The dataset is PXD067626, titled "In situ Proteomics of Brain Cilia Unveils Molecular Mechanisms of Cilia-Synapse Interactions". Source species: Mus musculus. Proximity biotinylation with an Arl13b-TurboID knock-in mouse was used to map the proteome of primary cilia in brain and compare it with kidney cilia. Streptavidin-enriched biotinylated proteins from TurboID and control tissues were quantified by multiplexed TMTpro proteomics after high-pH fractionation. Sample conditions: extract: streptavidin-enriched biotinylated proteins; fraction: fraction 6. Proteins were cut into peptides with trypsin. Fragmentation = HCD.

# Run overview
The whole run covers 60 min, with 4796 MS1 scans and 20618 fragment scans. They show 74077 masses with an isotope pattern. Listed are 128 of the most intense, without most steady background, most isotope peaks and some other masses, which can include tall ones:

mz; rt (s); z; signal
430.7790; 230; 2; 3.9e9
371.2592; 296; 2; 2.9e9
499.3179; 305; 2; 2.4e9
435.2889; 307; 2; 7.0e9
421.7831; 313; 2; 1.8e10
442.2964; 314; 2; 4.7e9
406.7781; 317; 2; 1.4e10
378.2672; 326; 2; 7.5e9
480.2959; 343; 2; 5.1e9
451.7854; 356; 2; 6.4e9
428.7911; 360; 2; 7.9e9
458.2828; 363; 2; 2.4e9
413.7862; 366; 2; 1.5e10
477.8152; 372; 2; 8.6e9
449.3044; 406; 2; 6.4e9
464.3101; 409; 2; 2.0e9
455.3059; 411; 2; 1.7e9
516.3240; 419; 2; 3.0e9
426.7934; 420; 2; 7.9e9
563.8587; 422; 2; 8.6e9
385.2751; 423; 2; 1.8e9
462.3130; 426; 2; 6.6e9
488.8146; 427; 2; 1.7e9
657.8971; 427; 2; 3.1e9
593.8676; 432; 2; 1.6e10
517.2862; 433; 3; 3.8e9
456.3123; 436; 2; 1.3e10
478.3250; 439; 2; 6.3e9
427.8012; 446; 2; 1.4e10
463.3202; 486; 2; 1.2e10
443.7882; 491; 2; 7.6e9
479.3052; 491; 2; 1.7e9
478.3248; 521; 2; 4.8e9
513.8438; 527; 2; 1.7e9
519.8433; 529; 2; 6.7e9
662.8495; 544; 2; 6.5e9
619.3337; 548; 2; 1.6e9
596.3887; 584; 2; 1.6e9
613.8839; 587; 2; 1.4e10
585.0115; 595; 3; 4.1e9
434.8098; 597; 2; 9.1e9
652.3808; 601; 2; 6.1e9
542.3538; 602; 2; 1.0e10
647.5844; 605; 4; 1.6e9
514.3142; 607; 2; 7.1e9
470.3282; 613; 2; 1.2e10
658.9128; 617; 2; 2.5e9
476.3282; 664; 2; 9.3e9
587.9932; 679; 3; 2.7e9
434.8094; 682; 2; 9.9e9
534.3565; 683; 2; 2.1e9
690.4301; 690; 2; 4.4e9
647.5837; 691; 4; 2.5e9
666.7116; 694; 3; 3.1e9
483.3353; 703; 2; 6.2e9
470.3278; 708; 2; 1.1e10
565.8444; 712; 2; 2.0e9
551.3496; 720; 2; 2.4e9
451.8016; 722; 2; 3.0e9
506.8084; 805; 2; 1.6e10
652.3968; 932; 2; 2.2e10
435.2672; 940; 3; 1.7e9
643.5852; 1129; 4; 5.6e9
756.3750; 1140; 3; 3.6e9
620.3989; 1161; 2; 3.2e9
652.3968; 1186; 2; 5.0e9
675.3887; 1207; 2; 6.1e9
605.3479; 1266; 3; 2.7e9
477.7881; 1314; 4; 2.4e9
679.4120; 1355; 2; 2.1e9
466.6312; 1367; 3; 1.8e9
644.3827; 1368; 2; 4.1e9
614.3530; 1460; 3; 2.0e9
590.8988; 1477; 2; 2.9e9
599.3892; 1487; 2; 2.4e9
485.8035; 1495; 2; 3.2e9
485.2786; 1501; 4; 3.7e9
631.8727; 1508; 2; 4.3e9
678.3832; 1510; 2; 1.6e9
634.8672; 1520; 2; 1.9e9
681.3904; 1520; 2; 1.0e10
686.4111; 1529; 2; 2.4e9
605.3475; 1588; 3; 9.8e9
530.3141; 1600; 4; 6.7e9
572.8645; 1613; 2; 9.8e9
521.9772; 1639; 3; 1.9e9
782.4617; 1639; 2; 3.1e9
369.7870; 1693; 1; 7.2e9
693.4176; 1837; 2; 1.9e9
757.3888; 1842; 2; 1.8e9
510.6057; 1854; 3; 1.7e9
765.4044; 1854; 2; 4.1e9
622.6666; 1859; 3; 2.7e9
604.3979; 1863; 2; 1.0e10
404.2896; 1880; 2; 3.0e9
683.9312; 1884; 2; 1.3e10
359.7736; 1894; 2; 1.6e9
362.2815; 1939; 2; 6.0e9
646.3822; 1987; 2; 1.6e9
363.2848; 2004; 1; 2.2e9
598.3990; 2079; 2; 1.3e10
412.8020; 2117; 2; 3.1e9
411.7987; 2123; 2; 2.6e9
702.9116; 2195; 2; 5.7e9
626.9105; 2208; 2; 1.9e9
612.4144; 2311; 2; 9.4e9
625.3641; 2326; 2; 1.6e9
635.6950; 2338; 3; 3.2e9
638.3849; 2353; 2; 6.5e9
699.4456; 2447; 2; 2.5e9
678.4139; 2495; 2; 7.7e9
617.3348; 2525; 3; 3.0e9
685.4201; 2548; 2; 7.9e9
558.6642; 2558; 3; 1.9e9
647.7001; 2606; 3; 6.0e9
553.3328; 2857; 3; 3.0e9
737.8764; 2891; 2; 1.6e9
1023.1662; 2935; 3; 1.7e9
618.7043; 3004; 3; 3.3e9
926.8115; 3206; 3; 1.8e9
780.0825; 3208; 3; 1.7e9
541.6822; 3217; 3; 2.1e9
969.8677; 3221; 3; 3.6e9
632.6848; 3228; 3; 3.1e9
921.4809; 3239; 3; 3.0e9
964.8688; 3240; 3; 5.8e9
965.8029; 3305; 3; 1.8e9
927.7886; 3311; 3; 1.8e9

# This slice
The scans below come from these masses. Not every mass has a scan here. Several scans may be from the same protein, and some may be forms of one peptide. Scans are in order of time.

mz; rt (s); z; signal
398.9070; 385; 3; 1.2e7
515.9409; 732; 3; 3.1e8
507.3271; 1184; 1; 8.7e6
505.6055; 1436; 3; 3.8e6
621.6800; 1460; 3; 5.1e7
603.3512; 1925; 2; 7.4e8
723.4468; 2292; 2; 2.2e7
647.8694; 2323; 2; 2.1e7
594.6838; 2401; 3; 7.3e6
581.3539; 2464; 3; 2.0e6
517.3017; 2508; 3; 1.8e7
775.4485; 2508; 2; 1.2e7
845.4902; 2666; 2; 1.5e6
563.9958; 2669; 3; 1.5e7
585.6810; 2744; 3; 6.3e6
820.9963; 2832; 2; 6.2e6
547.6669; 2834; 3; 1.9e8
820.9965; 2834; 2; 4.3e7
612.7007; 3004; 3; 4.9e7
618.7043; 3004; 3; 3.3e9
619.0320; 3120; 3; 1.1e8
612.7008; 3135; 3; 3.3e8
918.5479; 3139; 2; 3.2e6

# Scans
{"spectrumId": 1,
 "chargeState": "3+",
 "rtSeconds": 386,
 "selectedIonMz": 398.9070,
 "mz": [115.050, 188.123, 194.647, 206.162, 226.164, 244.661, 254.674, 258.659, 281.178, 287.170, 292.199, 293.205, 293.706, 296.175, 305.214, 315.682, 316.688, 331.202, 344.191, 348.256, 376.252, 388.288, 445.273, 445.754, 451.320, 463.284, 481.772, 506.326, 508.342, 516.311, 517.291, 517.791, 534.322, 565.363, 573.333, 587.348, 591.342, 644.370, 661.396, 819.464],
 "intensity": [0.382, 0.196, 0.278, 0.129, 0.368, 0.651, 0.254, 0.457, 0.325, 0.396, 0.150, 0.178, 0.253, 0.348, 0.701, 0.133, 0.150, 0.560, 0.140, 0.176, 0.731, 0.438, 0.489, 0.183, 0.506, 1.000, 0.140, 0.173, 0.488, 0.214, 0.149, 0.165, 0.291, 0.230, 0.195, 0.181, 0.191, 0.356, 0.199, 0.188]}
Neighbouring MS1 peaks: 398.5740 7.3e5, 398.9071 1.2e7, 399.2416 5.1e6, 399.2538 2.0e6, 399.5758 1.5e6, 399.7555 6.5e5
Rank 1: no peptide assigned

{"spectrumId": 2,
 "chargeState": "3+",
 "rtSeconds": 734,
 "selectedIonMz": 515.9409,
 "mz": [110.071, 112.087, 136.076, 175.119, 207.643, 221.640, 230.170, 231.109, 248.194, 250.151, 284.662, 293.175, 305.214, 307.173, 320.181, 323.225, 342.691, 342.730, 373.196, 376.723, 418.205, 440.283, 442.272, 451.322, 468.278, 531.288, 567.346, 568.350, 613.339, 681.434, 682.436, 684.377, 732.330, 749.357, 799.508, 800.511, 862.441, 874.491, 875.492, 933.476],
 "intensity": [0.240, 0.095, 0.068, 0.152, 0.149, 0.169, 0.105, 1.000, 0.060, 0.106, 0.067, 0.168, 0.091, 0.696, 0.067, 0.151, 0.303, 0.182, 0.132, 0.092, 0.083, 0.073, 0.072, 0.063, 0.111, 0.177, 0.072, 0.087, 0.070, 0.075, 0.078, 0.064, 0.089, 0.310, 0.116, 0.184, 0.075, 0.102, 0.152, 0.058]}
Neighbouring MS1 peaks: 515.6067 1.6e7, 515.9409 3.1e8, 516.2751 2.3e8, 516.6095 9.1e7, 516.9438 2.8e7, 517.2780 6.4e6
Rank 1: (+304.21)-HGNALW(+31.99)LNER
Conf.: 90%
Also possible: none in contention
Annotated peaks:
imm(H): 110.071
imm(R-NH3): 112.087
y1: 175.119
b1++: 221.640
b2++: 250.151
whole tag: 305.214
b3++: 307.173
b4++: 342.691
y3: 418.205
b1: 442.272
y4: 531.288
b3: 613.339
b4: 684.377
y5-NH3: 732.330
y5: 749.357
y6: 862.441
y7: 933.476

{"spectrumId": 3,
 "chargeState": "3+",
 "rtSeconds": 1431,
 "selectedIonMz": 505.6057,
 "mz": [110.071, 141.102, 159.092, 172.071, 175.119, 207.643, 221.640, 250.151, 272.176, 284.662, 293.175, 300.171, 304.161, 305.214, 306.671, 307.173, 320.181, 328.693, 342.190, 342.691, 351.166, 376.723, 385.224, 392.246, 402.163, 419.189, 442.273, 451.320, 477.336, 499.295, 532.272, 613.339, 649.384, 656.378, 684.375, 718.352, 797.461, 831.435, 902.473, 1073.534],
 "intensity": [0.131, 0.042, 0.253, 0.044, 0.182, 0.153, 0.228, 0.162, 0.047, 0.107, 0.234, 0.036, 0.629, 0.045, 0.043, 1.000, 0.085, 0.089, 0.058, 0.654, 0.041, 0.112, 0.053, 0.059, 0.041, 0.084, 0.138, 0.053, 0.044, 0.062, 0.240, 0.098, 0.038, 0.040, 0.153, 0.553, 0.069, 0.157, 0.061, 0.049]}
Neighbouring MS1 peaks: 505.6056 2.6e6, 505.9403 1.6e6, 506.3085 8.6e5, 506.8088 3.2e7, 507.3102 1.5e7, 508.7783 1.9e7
Against scan 2, the neutral mass is about 31.01 Da lighter. Recurring here: scan 2's b1, b1++, b2++, b3, b3++, b4, b4++ and y1. Shifted by that mass: scan 2's y5 to 718.352, y6 to 831.435, y7 to 902.473.
Rank 1: (+304.21)-HGNALWLN(+0.98)ER
Conf.: 99%
Also possible: none in contention
Annotated peaks:
imm(H): 110.071
imm(W): 159.092
int GN: 172.071
y1: 175.119
b1++: 221.640
b2++: 250.151
int LW-CO: 272.176
int LW: 300.171
y2: 304.161
whole tag: 305.214
b3++: 307.173
b4++: 342.691
y5-NH3++: 351.166
y3-NH3: 402.163
y3: 419.189
b1: 442.273
b2: 499.295
y4: 532.272
b3: 613.339
a4: 656.378
b4: 684.375
y5: 718.352
b5: 797.461
y6: 831.435
y7: 902.473
y9: 1073.534

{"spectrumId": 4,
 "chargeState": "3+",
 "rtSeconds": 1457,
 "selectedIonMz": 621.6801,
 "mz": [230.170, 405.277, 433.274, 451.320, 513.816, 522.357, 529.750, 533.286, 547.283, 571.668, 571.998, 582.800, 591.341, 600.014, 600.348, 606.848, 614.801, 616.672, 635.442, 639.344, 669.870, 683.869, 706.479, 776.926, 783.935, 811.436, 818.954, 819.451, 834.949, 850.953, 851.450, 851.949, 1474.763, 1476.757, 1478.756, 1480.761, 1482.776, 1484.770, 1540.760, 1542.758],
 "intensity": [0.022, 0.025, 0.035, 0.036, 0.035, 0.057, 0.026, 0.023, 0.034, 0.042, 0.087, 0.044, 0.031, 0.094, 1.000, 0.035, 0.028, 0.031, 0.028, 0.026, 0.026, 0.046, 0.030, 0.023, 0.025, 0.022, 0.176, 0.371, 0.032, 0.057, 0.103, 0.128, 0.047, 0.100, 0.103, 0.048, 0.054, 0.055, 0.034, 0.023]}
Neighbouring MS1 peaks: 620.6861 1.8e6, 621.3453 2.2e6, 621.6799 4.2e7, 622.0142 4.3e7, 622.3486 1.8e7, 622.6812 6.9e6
Rank 1: (+304.21)-QAM(+15.99)GEQAVALAK(+304.21) with a sodium ion in place of a proton (+21.982 Da); the site is not settled
Conf.: 40%
Also possible: none in contention
Annotated peaks:
a1: 405.277
b1: 433.274
y1: 451.320
y2: 522.357
parent-CH4SO+++: 600.348
y9++: 606.848
y3: 635.442
y4: 706.479

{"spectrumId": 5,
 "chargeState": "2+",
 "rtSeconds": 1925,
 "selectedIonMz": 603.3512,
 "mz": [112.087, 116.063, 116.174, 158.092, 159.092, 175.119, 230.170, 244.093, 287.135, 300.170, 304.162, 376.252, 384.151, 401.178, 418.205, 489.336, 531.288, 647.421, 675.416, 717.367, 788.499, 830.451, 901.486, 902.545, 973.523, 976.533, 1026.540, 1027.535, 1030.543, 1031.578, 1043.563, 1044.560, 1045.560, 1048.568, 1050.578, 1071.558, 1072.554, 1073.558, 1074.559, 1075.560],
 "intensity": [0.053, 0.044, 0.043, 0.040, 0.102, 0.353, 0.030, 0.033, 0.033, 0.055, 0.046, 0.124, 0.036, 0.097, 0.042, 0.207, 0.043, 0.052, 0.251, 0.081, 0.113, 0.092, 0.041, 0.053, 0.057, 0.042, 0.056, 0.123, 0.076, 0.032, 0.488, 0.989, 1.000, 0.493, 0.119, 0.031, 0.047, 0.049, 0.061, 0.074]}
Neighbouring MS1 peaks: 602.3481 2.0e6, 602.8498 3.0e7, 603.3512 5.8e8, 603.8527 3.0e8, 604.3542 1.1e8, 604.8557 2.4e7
Against scan 2, the neutral mass is about 340.11 Da lighter. The peaks in common include scan 2's y1, y3 and y4.
Rank 1: (+304.21)-ALWLNER
Conf.: 99%
Also possible: none in contention
Annotated peaks:
imm(R-NH3): 112.087
y1-NH3: 158.092
imm(W): 159.092
y1: 175.119
y2-NH3: 287.135
y2: 304.162
b1: 376.252
y3-NH3: 401.178
y3: 418.205
b2: 489.336
y4: 531.288
a3: 647.421
b3: 675.416
y5: 717.367
b4: 788.499
y6: 830.451
b5: 902.545
b6: 1031.578

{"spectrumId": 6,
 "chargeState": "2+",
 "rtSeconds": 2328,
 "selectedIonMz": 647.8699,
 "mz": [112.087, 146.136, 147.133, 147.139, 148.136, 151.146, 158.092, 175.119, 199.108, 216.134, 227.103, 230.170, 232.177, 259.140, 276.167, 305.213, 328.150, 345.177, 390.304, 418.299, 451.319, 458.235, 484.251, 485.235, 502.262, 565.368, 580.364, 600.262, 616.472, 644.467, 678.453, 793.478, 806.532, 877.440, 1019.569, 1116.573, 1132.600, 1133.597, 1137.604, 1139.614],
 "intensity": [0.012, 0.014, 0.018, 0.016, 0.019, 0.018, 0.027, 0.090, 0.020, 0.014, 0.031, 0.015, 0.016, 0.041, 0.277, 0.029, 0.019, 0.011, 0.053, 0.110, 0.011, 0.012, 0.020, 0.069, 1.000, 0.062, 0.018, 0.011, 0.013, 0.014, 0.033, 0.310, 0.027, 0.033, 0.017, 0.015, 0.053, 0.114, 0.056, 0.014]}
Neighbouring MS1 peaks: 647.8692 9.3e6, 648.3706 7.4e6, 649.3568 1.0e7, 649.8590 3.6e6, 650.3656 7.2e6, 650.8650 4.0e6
Rank 1: (+304.21)-IFLDPETR
Conf.: 99%
Also possible: none in contention
Annotated peaks:
imm(R-NH3): 112.087
y1-NH3: 158.092
y1: 175.119
int PE-CO: 199.108
int PE: 227.103
y2-NH3: 259.140
y2: 276.167
whole tag: 305.213
int PET: 328.150
a1: 390.304
b1: 418.299
y4-H2O: 484.251
y4-NH3: 485.235
y4: 502.262
b2: 565.368
y5-NH3: 600.262
b3: 678.453
b4: 793.478
y7: 877.440
b6: 1019.569

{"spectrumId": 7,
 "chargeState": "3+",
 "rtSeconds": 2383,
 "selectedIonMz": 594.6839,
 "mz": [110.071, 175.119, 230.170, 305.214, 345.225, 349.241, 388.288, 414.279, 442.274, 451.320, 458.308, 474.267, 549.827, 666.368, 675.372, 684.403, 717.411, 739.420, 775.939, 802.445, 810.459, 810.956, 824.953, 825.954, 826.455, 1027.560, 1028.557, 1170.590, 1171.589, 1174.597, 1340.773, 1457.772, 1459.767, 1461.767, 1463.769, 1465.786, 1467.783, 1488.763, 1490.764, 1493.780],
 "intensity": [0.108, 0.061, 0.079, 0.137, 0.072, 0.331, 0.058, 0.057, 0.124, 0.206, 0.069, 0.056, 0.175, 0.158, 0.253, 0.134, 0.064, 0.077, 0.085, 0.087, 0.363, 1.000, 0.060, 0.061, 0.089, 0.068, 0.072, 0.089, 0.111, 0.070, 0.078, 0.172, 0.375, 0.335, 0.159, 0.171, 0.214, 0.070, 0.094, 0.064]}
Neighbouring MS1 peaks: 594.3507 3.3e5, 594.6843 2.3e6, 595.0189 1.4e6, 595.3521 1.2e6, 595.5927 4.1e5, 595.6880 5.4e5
Rank 1: none found

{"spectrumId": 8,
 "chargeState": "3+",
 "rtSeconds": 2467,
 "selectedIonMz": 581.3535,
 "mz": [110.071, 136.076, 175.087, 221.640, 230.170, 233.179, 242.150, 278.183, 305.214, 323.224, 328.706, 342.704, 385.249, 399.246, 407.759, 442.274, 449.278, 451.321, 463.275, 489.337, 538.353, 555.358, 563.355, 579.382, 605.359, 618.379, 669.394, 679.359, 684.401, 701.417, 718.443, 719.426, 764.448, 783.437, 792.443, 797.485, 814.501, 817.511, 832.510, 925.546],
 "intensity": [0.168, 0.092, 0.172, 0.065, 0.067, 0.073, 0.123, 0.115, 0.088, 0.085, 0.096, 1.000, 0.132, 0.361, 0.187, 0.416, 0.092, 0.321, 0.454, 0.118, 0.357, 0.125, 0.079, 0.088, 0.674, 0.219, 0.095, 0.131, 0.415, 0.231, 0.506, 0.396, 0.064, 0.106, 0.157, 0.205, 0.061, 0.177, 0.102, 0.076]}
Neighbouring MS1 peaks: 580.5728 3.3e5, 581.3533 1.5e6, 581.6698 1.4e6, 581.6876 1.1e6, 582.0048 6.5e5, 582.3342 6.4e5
Rank 1: (+304.21)-HIEIQVLGD(-18.01)K(+304.21)
Conf.: 90%
Also possible: none in contention
Annotated peaks:
imm(H): 110.071
b1++: 221.640
int IQ: 242.150
b2++: 278.183
whole tag: 305.214
b3++: 342.704
b4++: 399.246
b1: 442.274
y1: 451.321
b5++: 463.275
b2: 555.358
y3: 605.359
b3: 684.401
y4-NH3: 701.417
y4: 718.443
b4: 797.485
y5: 817.511
b5: 925.546

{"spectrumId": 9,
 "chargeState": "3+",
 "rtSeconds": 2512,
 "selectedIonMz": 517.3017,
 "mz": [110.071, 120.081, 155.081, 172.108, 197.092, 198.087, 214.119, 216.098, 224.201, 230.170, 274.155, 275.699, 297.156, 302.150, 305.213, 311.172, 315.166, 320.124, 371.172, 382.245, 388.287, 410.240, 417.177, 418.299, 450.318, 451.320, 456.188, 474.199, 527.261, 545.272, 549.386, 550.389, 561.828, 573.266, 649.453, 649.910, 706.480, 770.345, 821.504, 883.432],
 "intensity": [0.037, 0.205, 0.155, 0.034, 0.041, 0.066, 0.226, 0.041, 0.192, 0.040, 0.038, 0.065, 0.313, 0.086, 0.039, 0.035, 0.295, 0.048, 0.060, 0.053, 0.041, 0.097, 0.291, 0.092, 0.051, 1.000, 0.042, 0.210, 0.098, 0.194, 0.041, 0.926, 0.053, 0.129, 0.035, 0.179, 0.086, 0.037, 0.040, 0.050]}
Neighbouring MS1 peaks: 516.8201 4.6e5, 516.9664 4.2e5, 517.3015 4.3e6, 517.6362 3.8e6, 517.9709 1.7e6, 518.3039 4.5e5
Rank 1: VNTIPGFDGVVK(+304.21)
Conf.: 99%
Also possible: none in contention
Annotated peaks:
imm(F): 120.081
int PG: 155.081
b2-NH3: 197.092
int NT-H2O: 198.087
b2: 214.119
int NT: 216.098
y2++: 275.699
b3-H2O: 297.156
int PGF: 302.150
whole tag: 305.213
b3: 315.166
int GFD: 320.124
b4-H2O: 410.240
int PGFD: 417.177
y1: 451.320
int PGFDG: 474.199
y2: 550.389
y8++: 561.828
int PGFDGV: 573.266
y3: 649.453
y4: 706.480
y5: 821.504
b9-H2O: 883.432

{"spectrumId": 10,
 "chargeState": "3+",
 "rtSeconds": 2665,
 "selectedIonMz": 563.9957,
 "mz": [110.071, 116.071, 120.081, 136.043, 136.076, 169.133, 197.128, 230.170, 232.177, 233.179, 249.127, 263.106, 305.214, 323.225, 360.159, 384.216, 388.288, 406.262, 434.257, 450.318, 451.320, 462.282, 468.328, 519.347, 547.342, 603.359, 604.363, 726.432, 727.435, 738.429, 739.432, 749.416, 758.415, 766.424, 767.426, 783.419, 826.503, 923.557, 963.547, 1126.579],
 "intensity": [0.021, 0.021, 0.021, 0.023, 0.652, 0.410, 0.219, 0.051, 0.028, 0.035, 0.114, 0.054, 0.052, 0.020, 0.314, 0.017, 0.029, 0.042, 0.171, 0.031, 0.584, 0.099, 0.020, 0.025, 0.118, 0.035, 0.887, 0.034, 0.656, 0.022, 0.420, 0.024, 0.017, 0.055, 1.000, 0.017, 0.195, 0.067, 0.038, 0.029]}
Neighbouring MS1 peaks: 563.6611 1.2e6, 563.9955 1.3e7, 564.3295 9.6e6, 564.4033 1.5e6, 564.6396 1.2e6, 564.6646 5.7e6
Rank 1: (+304.21)-EIGYPVM(+31.99)IK(+304.21)
Conf.: 90%
Also possible: none in contention
Annotated peaks:
imm(Y): 136.076
int PV-CO: 169.133
int PV: 197.128
int VM(+31.99): 263.106
whole tag: 305.214
int PVM(+31.99): 360.159
a1: 406.262
b1: 434.257
y1: 451.320
y5++: 462.282
a2: 519.347
b2: 547.342
b3: 604.363
y3: 727.435
a4: 739.432
b4-H2O: 749.416
b4: 767.426
y4: 826.503
y5: 923.557
b6: 963.547
b7: 1126.579

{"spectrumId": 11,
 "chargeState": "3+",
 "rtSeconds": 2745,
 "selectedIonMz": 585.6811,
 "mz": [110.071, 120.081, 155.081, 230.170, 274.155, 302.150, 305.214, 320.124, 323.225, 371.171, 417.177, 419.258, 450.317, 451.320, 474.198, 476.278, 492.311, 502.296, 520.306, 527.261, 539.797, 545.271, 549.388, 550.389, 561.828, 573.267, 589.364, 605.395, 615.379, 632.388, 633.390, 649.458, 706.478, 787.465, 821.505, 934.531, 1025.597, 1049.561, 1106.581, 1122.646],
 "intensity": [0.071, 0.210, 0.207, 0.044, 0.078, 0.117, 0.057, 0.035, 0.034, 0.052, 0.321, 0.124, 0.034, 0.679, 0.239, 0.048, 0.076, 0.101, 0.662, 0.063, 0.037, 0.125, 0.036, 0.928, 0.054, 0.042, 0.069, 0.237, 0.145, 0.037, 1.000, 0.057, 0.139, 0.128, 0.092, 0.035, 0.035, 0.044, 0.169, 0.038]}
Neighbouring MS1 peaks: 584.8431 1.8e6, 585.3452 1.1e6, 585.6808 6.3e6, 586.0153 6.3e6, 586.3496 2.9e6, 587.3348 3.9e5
Against scan 9, this peptide measures about 205.14 Da heavier. Shared peaks include that scan's y1, y2, y3, y4, y5 and y8++. Moved by the same mass: scan 9's b2 to 419.258 (b1 here), b3 to 520.306 (b2 here).
Rank 1: (+304.21)-NTIPGFDGVVK(+304.21)
Conf.: 99%
Also possible: none in contention
Annotated peaks:
imm(F): 120.081
int PG: 155.081
int PGF: 302.150
whole tag: 305.214
int GFD: 320.124
int PGFD: 417.177
b1: 419.258
y1: 451.320
int PGFDG: 474.198
y6-NH3++: 476.278
a2: 492.311
b2-H2O: 502.296
b2: 520.306
y2: 550.389
y8++: 561.828
int PGFDGV: 573.267
a3: 605.395
b3-H2O: 615.379
b3: 633.390
y3: 649.458
y4: 706.478
b5: 787.465
y5: 821.505
b6: 934.531
y7: 1025.597
b7: 1049.561
b8: 1106.581
y8: 1122.646

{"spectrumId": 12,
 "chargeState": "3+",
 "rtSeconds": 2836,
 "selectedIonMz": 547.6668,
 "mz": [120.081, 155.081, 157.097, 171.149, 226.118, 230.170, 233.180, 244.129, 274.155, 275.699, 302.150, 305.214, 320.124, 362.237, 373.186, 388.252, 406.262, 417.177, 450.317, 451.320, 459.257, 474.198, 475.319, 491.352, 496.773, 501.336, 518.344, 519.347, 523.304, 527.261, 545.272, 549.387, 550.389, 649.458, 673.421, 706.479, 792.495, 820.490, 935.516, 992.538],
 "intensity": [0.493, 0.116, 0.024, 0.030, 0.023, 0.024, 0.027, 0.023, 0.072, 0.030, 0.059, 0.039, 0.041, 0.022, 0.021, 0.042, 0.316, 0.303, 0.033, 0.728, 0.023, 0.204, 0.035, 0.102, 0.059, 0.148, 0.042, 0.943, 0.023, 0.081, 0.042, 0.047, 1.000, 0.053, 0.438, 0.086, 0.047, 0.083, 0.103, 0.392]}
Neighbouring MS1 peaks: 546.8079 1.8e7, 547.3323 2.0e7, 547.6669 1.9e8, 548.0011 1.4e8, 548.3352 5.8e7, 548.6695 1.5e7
Relative to scan 9, this peptide measures about 91.10 Da heavier. Shared peaks include that scan's y1, y2, y2++, y3 and y4. Shifted by that mass: scan 9's b3 to 406.262 (b1 here).
Rank 1: (+304.21)-TIPGFDGVVK(+304.21)
Conf.: 99%
Also possible: none in contention
Annotated peaks:
imm(F): 120.081
int PG: 155.081
int GV: 157.097
y2++: 275.699
int PGF: 302.150
whole tag: 305.214
int GFD: 320.124
b1: 406.262
int PGFD: 417.177
y1: 451.320
int PGFDG: 474.198
a2: 491.352
b2-H2O: 501.336
b2: 519.347
y2: 550.389
y3: 649.458
b4: 673.421
y4: 706.479
a5: 792.495
b5: 820.490
b6: 935.516
b7: 992.538

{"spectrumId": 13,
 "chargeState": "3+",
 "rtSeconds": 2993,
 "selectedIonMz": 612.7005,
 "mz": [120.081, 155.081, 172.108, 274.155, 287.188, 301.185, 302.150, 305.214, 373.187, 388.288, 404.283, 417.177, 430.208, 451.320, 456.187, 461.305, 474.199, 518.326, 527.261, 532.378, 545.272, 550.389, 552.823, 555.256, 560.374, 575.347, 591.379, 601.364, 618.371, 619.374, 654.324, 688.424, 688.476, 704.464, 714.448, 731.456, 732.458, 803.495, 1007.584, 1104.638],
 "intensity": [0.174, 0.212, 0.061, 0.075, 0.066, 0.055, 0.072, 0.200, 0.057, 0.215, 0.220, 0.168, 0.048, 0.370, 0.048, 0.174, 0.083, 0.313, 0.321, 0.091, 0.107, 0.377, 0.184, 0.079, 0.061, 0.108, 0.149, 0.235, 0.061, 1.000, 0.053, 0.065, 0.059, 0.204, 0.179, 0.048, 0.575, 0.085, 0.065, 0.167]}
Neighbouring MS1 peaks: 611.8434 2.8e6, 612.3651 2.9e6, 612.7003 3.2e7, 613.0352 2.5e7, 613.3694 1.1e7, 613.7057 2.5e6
Rank 1: (+304.21)-VNTIPGFD(-18.01)GVVK(+304.21)
Conf.: 65%
Also possible: none in contention
Annotated peaks:
imm(F): 120.081
int PG: 155.081
int PGF: 302.150
whole tag: 305.214
b1: 404.283
y1: 451.320
int PGFD(-18.01)G: 456.187
b2: 518.326
y2-H2O: 532.378
y2: 550.389
y8++: 552.823
int PGFD(-18.01)GV: 555.256
a3: 591.379
b3-H2O: 601.364
b3: 619.374
a4: 704.464
b4-H2O: 714.448
b4: 732.458
y5: 803.495
y7: 1007.584
y8: 1104.638

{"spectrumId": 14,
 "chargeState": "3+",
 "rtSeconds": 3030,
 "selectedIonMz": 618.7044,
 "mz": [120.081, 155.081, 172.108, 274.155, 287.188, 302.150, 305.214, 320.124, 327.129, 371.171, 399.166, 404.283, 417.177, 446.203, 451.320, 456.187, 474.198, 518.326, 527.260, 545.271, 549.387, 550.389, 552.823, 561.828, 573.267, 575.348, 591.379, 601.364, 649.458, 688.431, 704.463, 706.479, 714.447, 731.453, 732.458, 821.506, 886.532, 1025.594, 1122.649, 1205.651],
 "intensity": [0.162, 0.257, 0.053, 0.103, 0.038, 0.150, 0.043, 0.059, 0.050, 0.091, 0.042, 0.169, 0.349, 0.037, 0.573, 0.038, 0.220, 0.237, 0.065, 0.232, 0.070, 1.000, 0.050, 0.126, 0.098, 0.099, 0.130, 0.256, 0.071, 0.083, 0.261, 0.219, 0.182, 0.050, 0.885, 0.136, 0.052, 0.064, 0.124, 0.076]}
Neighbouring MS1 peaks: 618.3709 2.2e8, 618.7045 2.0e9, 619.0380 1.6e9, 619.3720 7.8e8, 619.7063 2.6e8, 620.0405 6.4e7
Compared with scan 9, this peptide measures about 304.21 Da heavier. Shared peaks include that scan's y1, y2, y3, y4, y5 and y8++. Shifted by that mass: scan 9's b2 to 518.326.
Rank 1: (+304.21)-VNTIPGFDGVVK(+304.21)
Conf.: 99%
Also possible: none in contention
Annotated peaks:
imm(F): 120.081
int PG: 155.081
int PGF: 302.150
whole tag: 305.214
int GFD: 320.124
b1: 404.283
int PGFD: 417.177
y1: 451.320
int PGFDG: 474.198
b2: 518.326
y2: 550.389
y8-H2O++: 552.823
y8++: 561.828
int PGFDGV: 573.267
a3: 591.379
b3-H2O: 601.364
y3: 649.458
a4: 704.463
y4: 706.479
b4-H2O: 714.447
b4: 732.458
y5: 821.506
b6: 886.532
y7: 1025.594
y8: 1122.649
b9: 1205.651

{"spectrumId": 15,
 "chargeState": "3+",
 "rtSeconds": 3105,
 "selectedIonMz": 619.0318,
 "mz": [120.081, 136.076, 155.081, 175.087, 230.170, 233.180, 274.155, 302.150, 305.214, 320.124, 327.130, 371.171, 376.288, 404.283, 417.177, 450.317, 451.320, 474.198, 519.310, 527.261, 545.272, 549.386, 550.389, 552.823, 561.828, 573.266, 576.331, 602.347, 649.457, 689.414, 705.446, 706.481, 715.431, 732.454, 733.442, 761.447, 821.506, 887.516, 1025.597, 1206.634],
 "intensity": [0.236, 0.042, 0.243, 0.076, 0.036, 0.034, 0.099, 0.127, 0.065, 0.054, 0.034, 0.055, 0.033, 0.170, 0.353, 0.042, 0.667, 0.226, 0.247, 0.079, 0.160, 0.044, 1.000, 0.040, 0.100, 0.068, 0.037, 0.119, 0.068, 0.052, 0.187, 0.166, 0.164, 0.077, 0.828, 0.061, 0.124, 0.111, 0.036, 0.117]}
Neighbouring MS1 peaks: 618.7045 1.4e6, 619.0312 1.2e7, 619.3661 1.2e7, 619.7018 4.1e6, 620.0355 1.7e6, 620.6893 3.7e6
Against scan 14, the neutral mass is about 0.98 Da heavier. Shared peaks include that scan's b1, y1, y2, y3, y4, y5, y7 and y8++. Shifted by that mass: that scan's b2 to 519.310, b4 to 733.442, b6 to 887.516, b9 to 1206.634.
Rank 1: (+304.21)-VN(+0.98)TIPGFDGVVK(+304.21)
Conf.: 99%
Also possible: none in contention
Annotated peaks:
imm(F): 120.081
int PG: 155.081
int PGF: 302.150
whole tag: 305.214
int GFD: 320.124
a1: 376.288
b1: 404.283
int PGFD: 417.177
y1: 451.320
int PGFDG: 474.198
b2: 519.310
y2: 550.389
y8-H2O++: 552.823
y8++: 561.828
int PGFDGV: 573.266
b3-H2O: 602.347
y3: 649.457
a4: 705.446
y4: 706.481
b4-H2O: 715.431
b4: 733.442
y5: 821.506
b6: 887.516
y7: 1025.597
b9: 1206.634

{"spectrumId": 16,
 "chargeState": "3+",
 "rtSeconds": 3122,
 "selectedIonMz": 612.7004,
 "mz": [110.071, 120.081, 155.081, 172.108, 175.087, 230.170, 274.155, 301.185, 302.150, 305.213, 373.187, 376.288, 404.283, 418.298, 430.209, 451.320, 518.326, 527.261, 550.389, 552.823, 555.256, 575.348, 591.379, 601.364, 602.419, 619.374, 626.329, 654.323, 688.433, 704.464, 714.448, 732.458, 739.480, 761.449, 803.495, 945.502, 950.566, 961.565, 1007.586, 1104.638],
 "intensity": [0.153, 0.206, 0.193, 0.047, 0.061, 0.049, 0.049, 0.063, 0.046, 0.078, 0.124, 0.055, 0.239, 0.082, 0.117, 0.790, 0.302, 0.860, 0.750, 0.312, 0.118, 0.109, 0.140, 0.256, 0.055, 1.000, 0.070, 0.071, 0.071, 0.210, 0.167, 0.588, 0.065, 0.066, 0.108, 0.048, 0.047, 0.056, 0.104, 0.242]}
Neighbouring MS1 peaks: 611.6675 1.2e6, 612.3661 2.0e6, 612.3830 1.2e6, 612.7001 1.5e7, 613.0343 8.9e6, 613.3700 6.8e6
Relative to scan 14, the neutral mass is about 18.01 Da lighter. Shared peaks include scan 14's b1, b2, b4, y1 and y2. Moved by the same mass, divided by the ion's charge: scan 14's y5 to 803.495, y7 to 1007.586, y8 to 1104.638, y8++ to 552.823.
Rank 1: (+304.21)-VNTIPGFD(-18.01)GVVK(+304.21)
Conf.: 85%
Also possible: none in contention
Annotated peaks:
imm(F): 120.081
int PG: 155.081
int PGF: 302.150
whole tag: 305.213
a1: 376.288
b1: 404.283
y1: 451.320
b2: 518.326
y2: 550.389
y8++: 552.823
int PGFD(-18.01)GV: 555.256
a3: 591.379
b3-H2O: 601.364
b3: 619.374
a4: 704.464
b4-H2O: 714.448
b4: 732.458
y5: 803.495
y6: 950.566
y7: 1007.586
y8: 1104.638

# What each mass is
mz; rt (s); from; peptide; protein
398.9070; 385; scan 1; unknown; -
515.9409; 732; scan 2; (+304.21)-HGNALW(+31.99)LNER; Pcca
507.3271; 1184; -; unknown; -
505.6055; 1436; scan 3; (+304.21)-HGNALWLN(+0.98)ER; Pcca
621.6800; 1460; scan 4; (+304.21)-QAM(+15.99)GEQAVALAK(+304.21) + a sodium ion in place of a proton (+21.982 Da) (site open) (only a guess); Pcca, if the peptide is right
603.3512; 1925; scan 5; (+304.21)-ALWLNER; Pcca
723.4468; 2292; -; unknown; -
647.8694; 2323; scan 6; (+304.21)-IFLDPETR; Pcca
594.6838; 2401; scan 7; unknown; -
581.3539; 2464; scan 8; (+304.21)-HIEIQVLGD(-18.01)K(+304.21); Pcca
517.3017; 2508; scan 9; VNTIPGFDGVVK(+304.21); Pcca
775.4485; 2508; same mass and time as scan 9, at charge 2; VNTIPGFDGVVK(+304.21); Pcca
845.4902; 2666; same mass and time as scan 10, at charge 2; (+304.21)-EIGYPVM(+31.99)IK(+304.21); Pcca
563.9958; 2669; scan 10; (+304.21)-EIGYPVM(+31.99)IK(+304.21); Pcca
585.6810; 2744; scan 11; (+304.21)-NTIPGFDGVVK(+304.21); Pcca
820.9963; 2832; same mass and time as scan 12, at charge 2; (+304.21)-TIPGFDGVVK(+304.21); Pcca
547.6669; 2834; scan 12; (+304.21)-TIPGFDGVVK(+304.21); Pcca
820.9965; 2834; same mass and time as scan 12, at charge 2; (+304.21)-TIPGFDGVVK(+304.21); Pcca
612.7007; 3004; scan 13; (+304.21)-VNTIPGFD(-18.01)GVVK(+304.21) (uncertain); Pcca, if the peptide is right
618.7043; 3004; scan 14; (+304.21)-VNTIPGFDGVVK(+304.21); Pcca
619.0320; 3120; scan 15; (+304.21)-VN(+0.98)TIPGFDGVVK(+304.21); Pcca
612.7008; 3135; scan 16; (+304.21)-VNTIPGFD(-18.01)GVVK(+304.21); Pcca
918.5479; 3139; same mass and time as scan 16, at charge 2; (+304.21)-VNTIPGFD(-18.01)GVVK(+304.21); Pcca

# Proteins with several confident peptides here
- Scans 2, 3, 5, 6, 8, 9, 10, 11, 12, 14, 15 and 16: 8 peptides of Propionyl-CoA carboxylase alpha chain, mitochondrial (Pcca, Q91ZA3). These scans cover residues 185-196, 207-215, 265-284 and 302-309 of its 724 residues. Scans 4 and 13 may belong here too.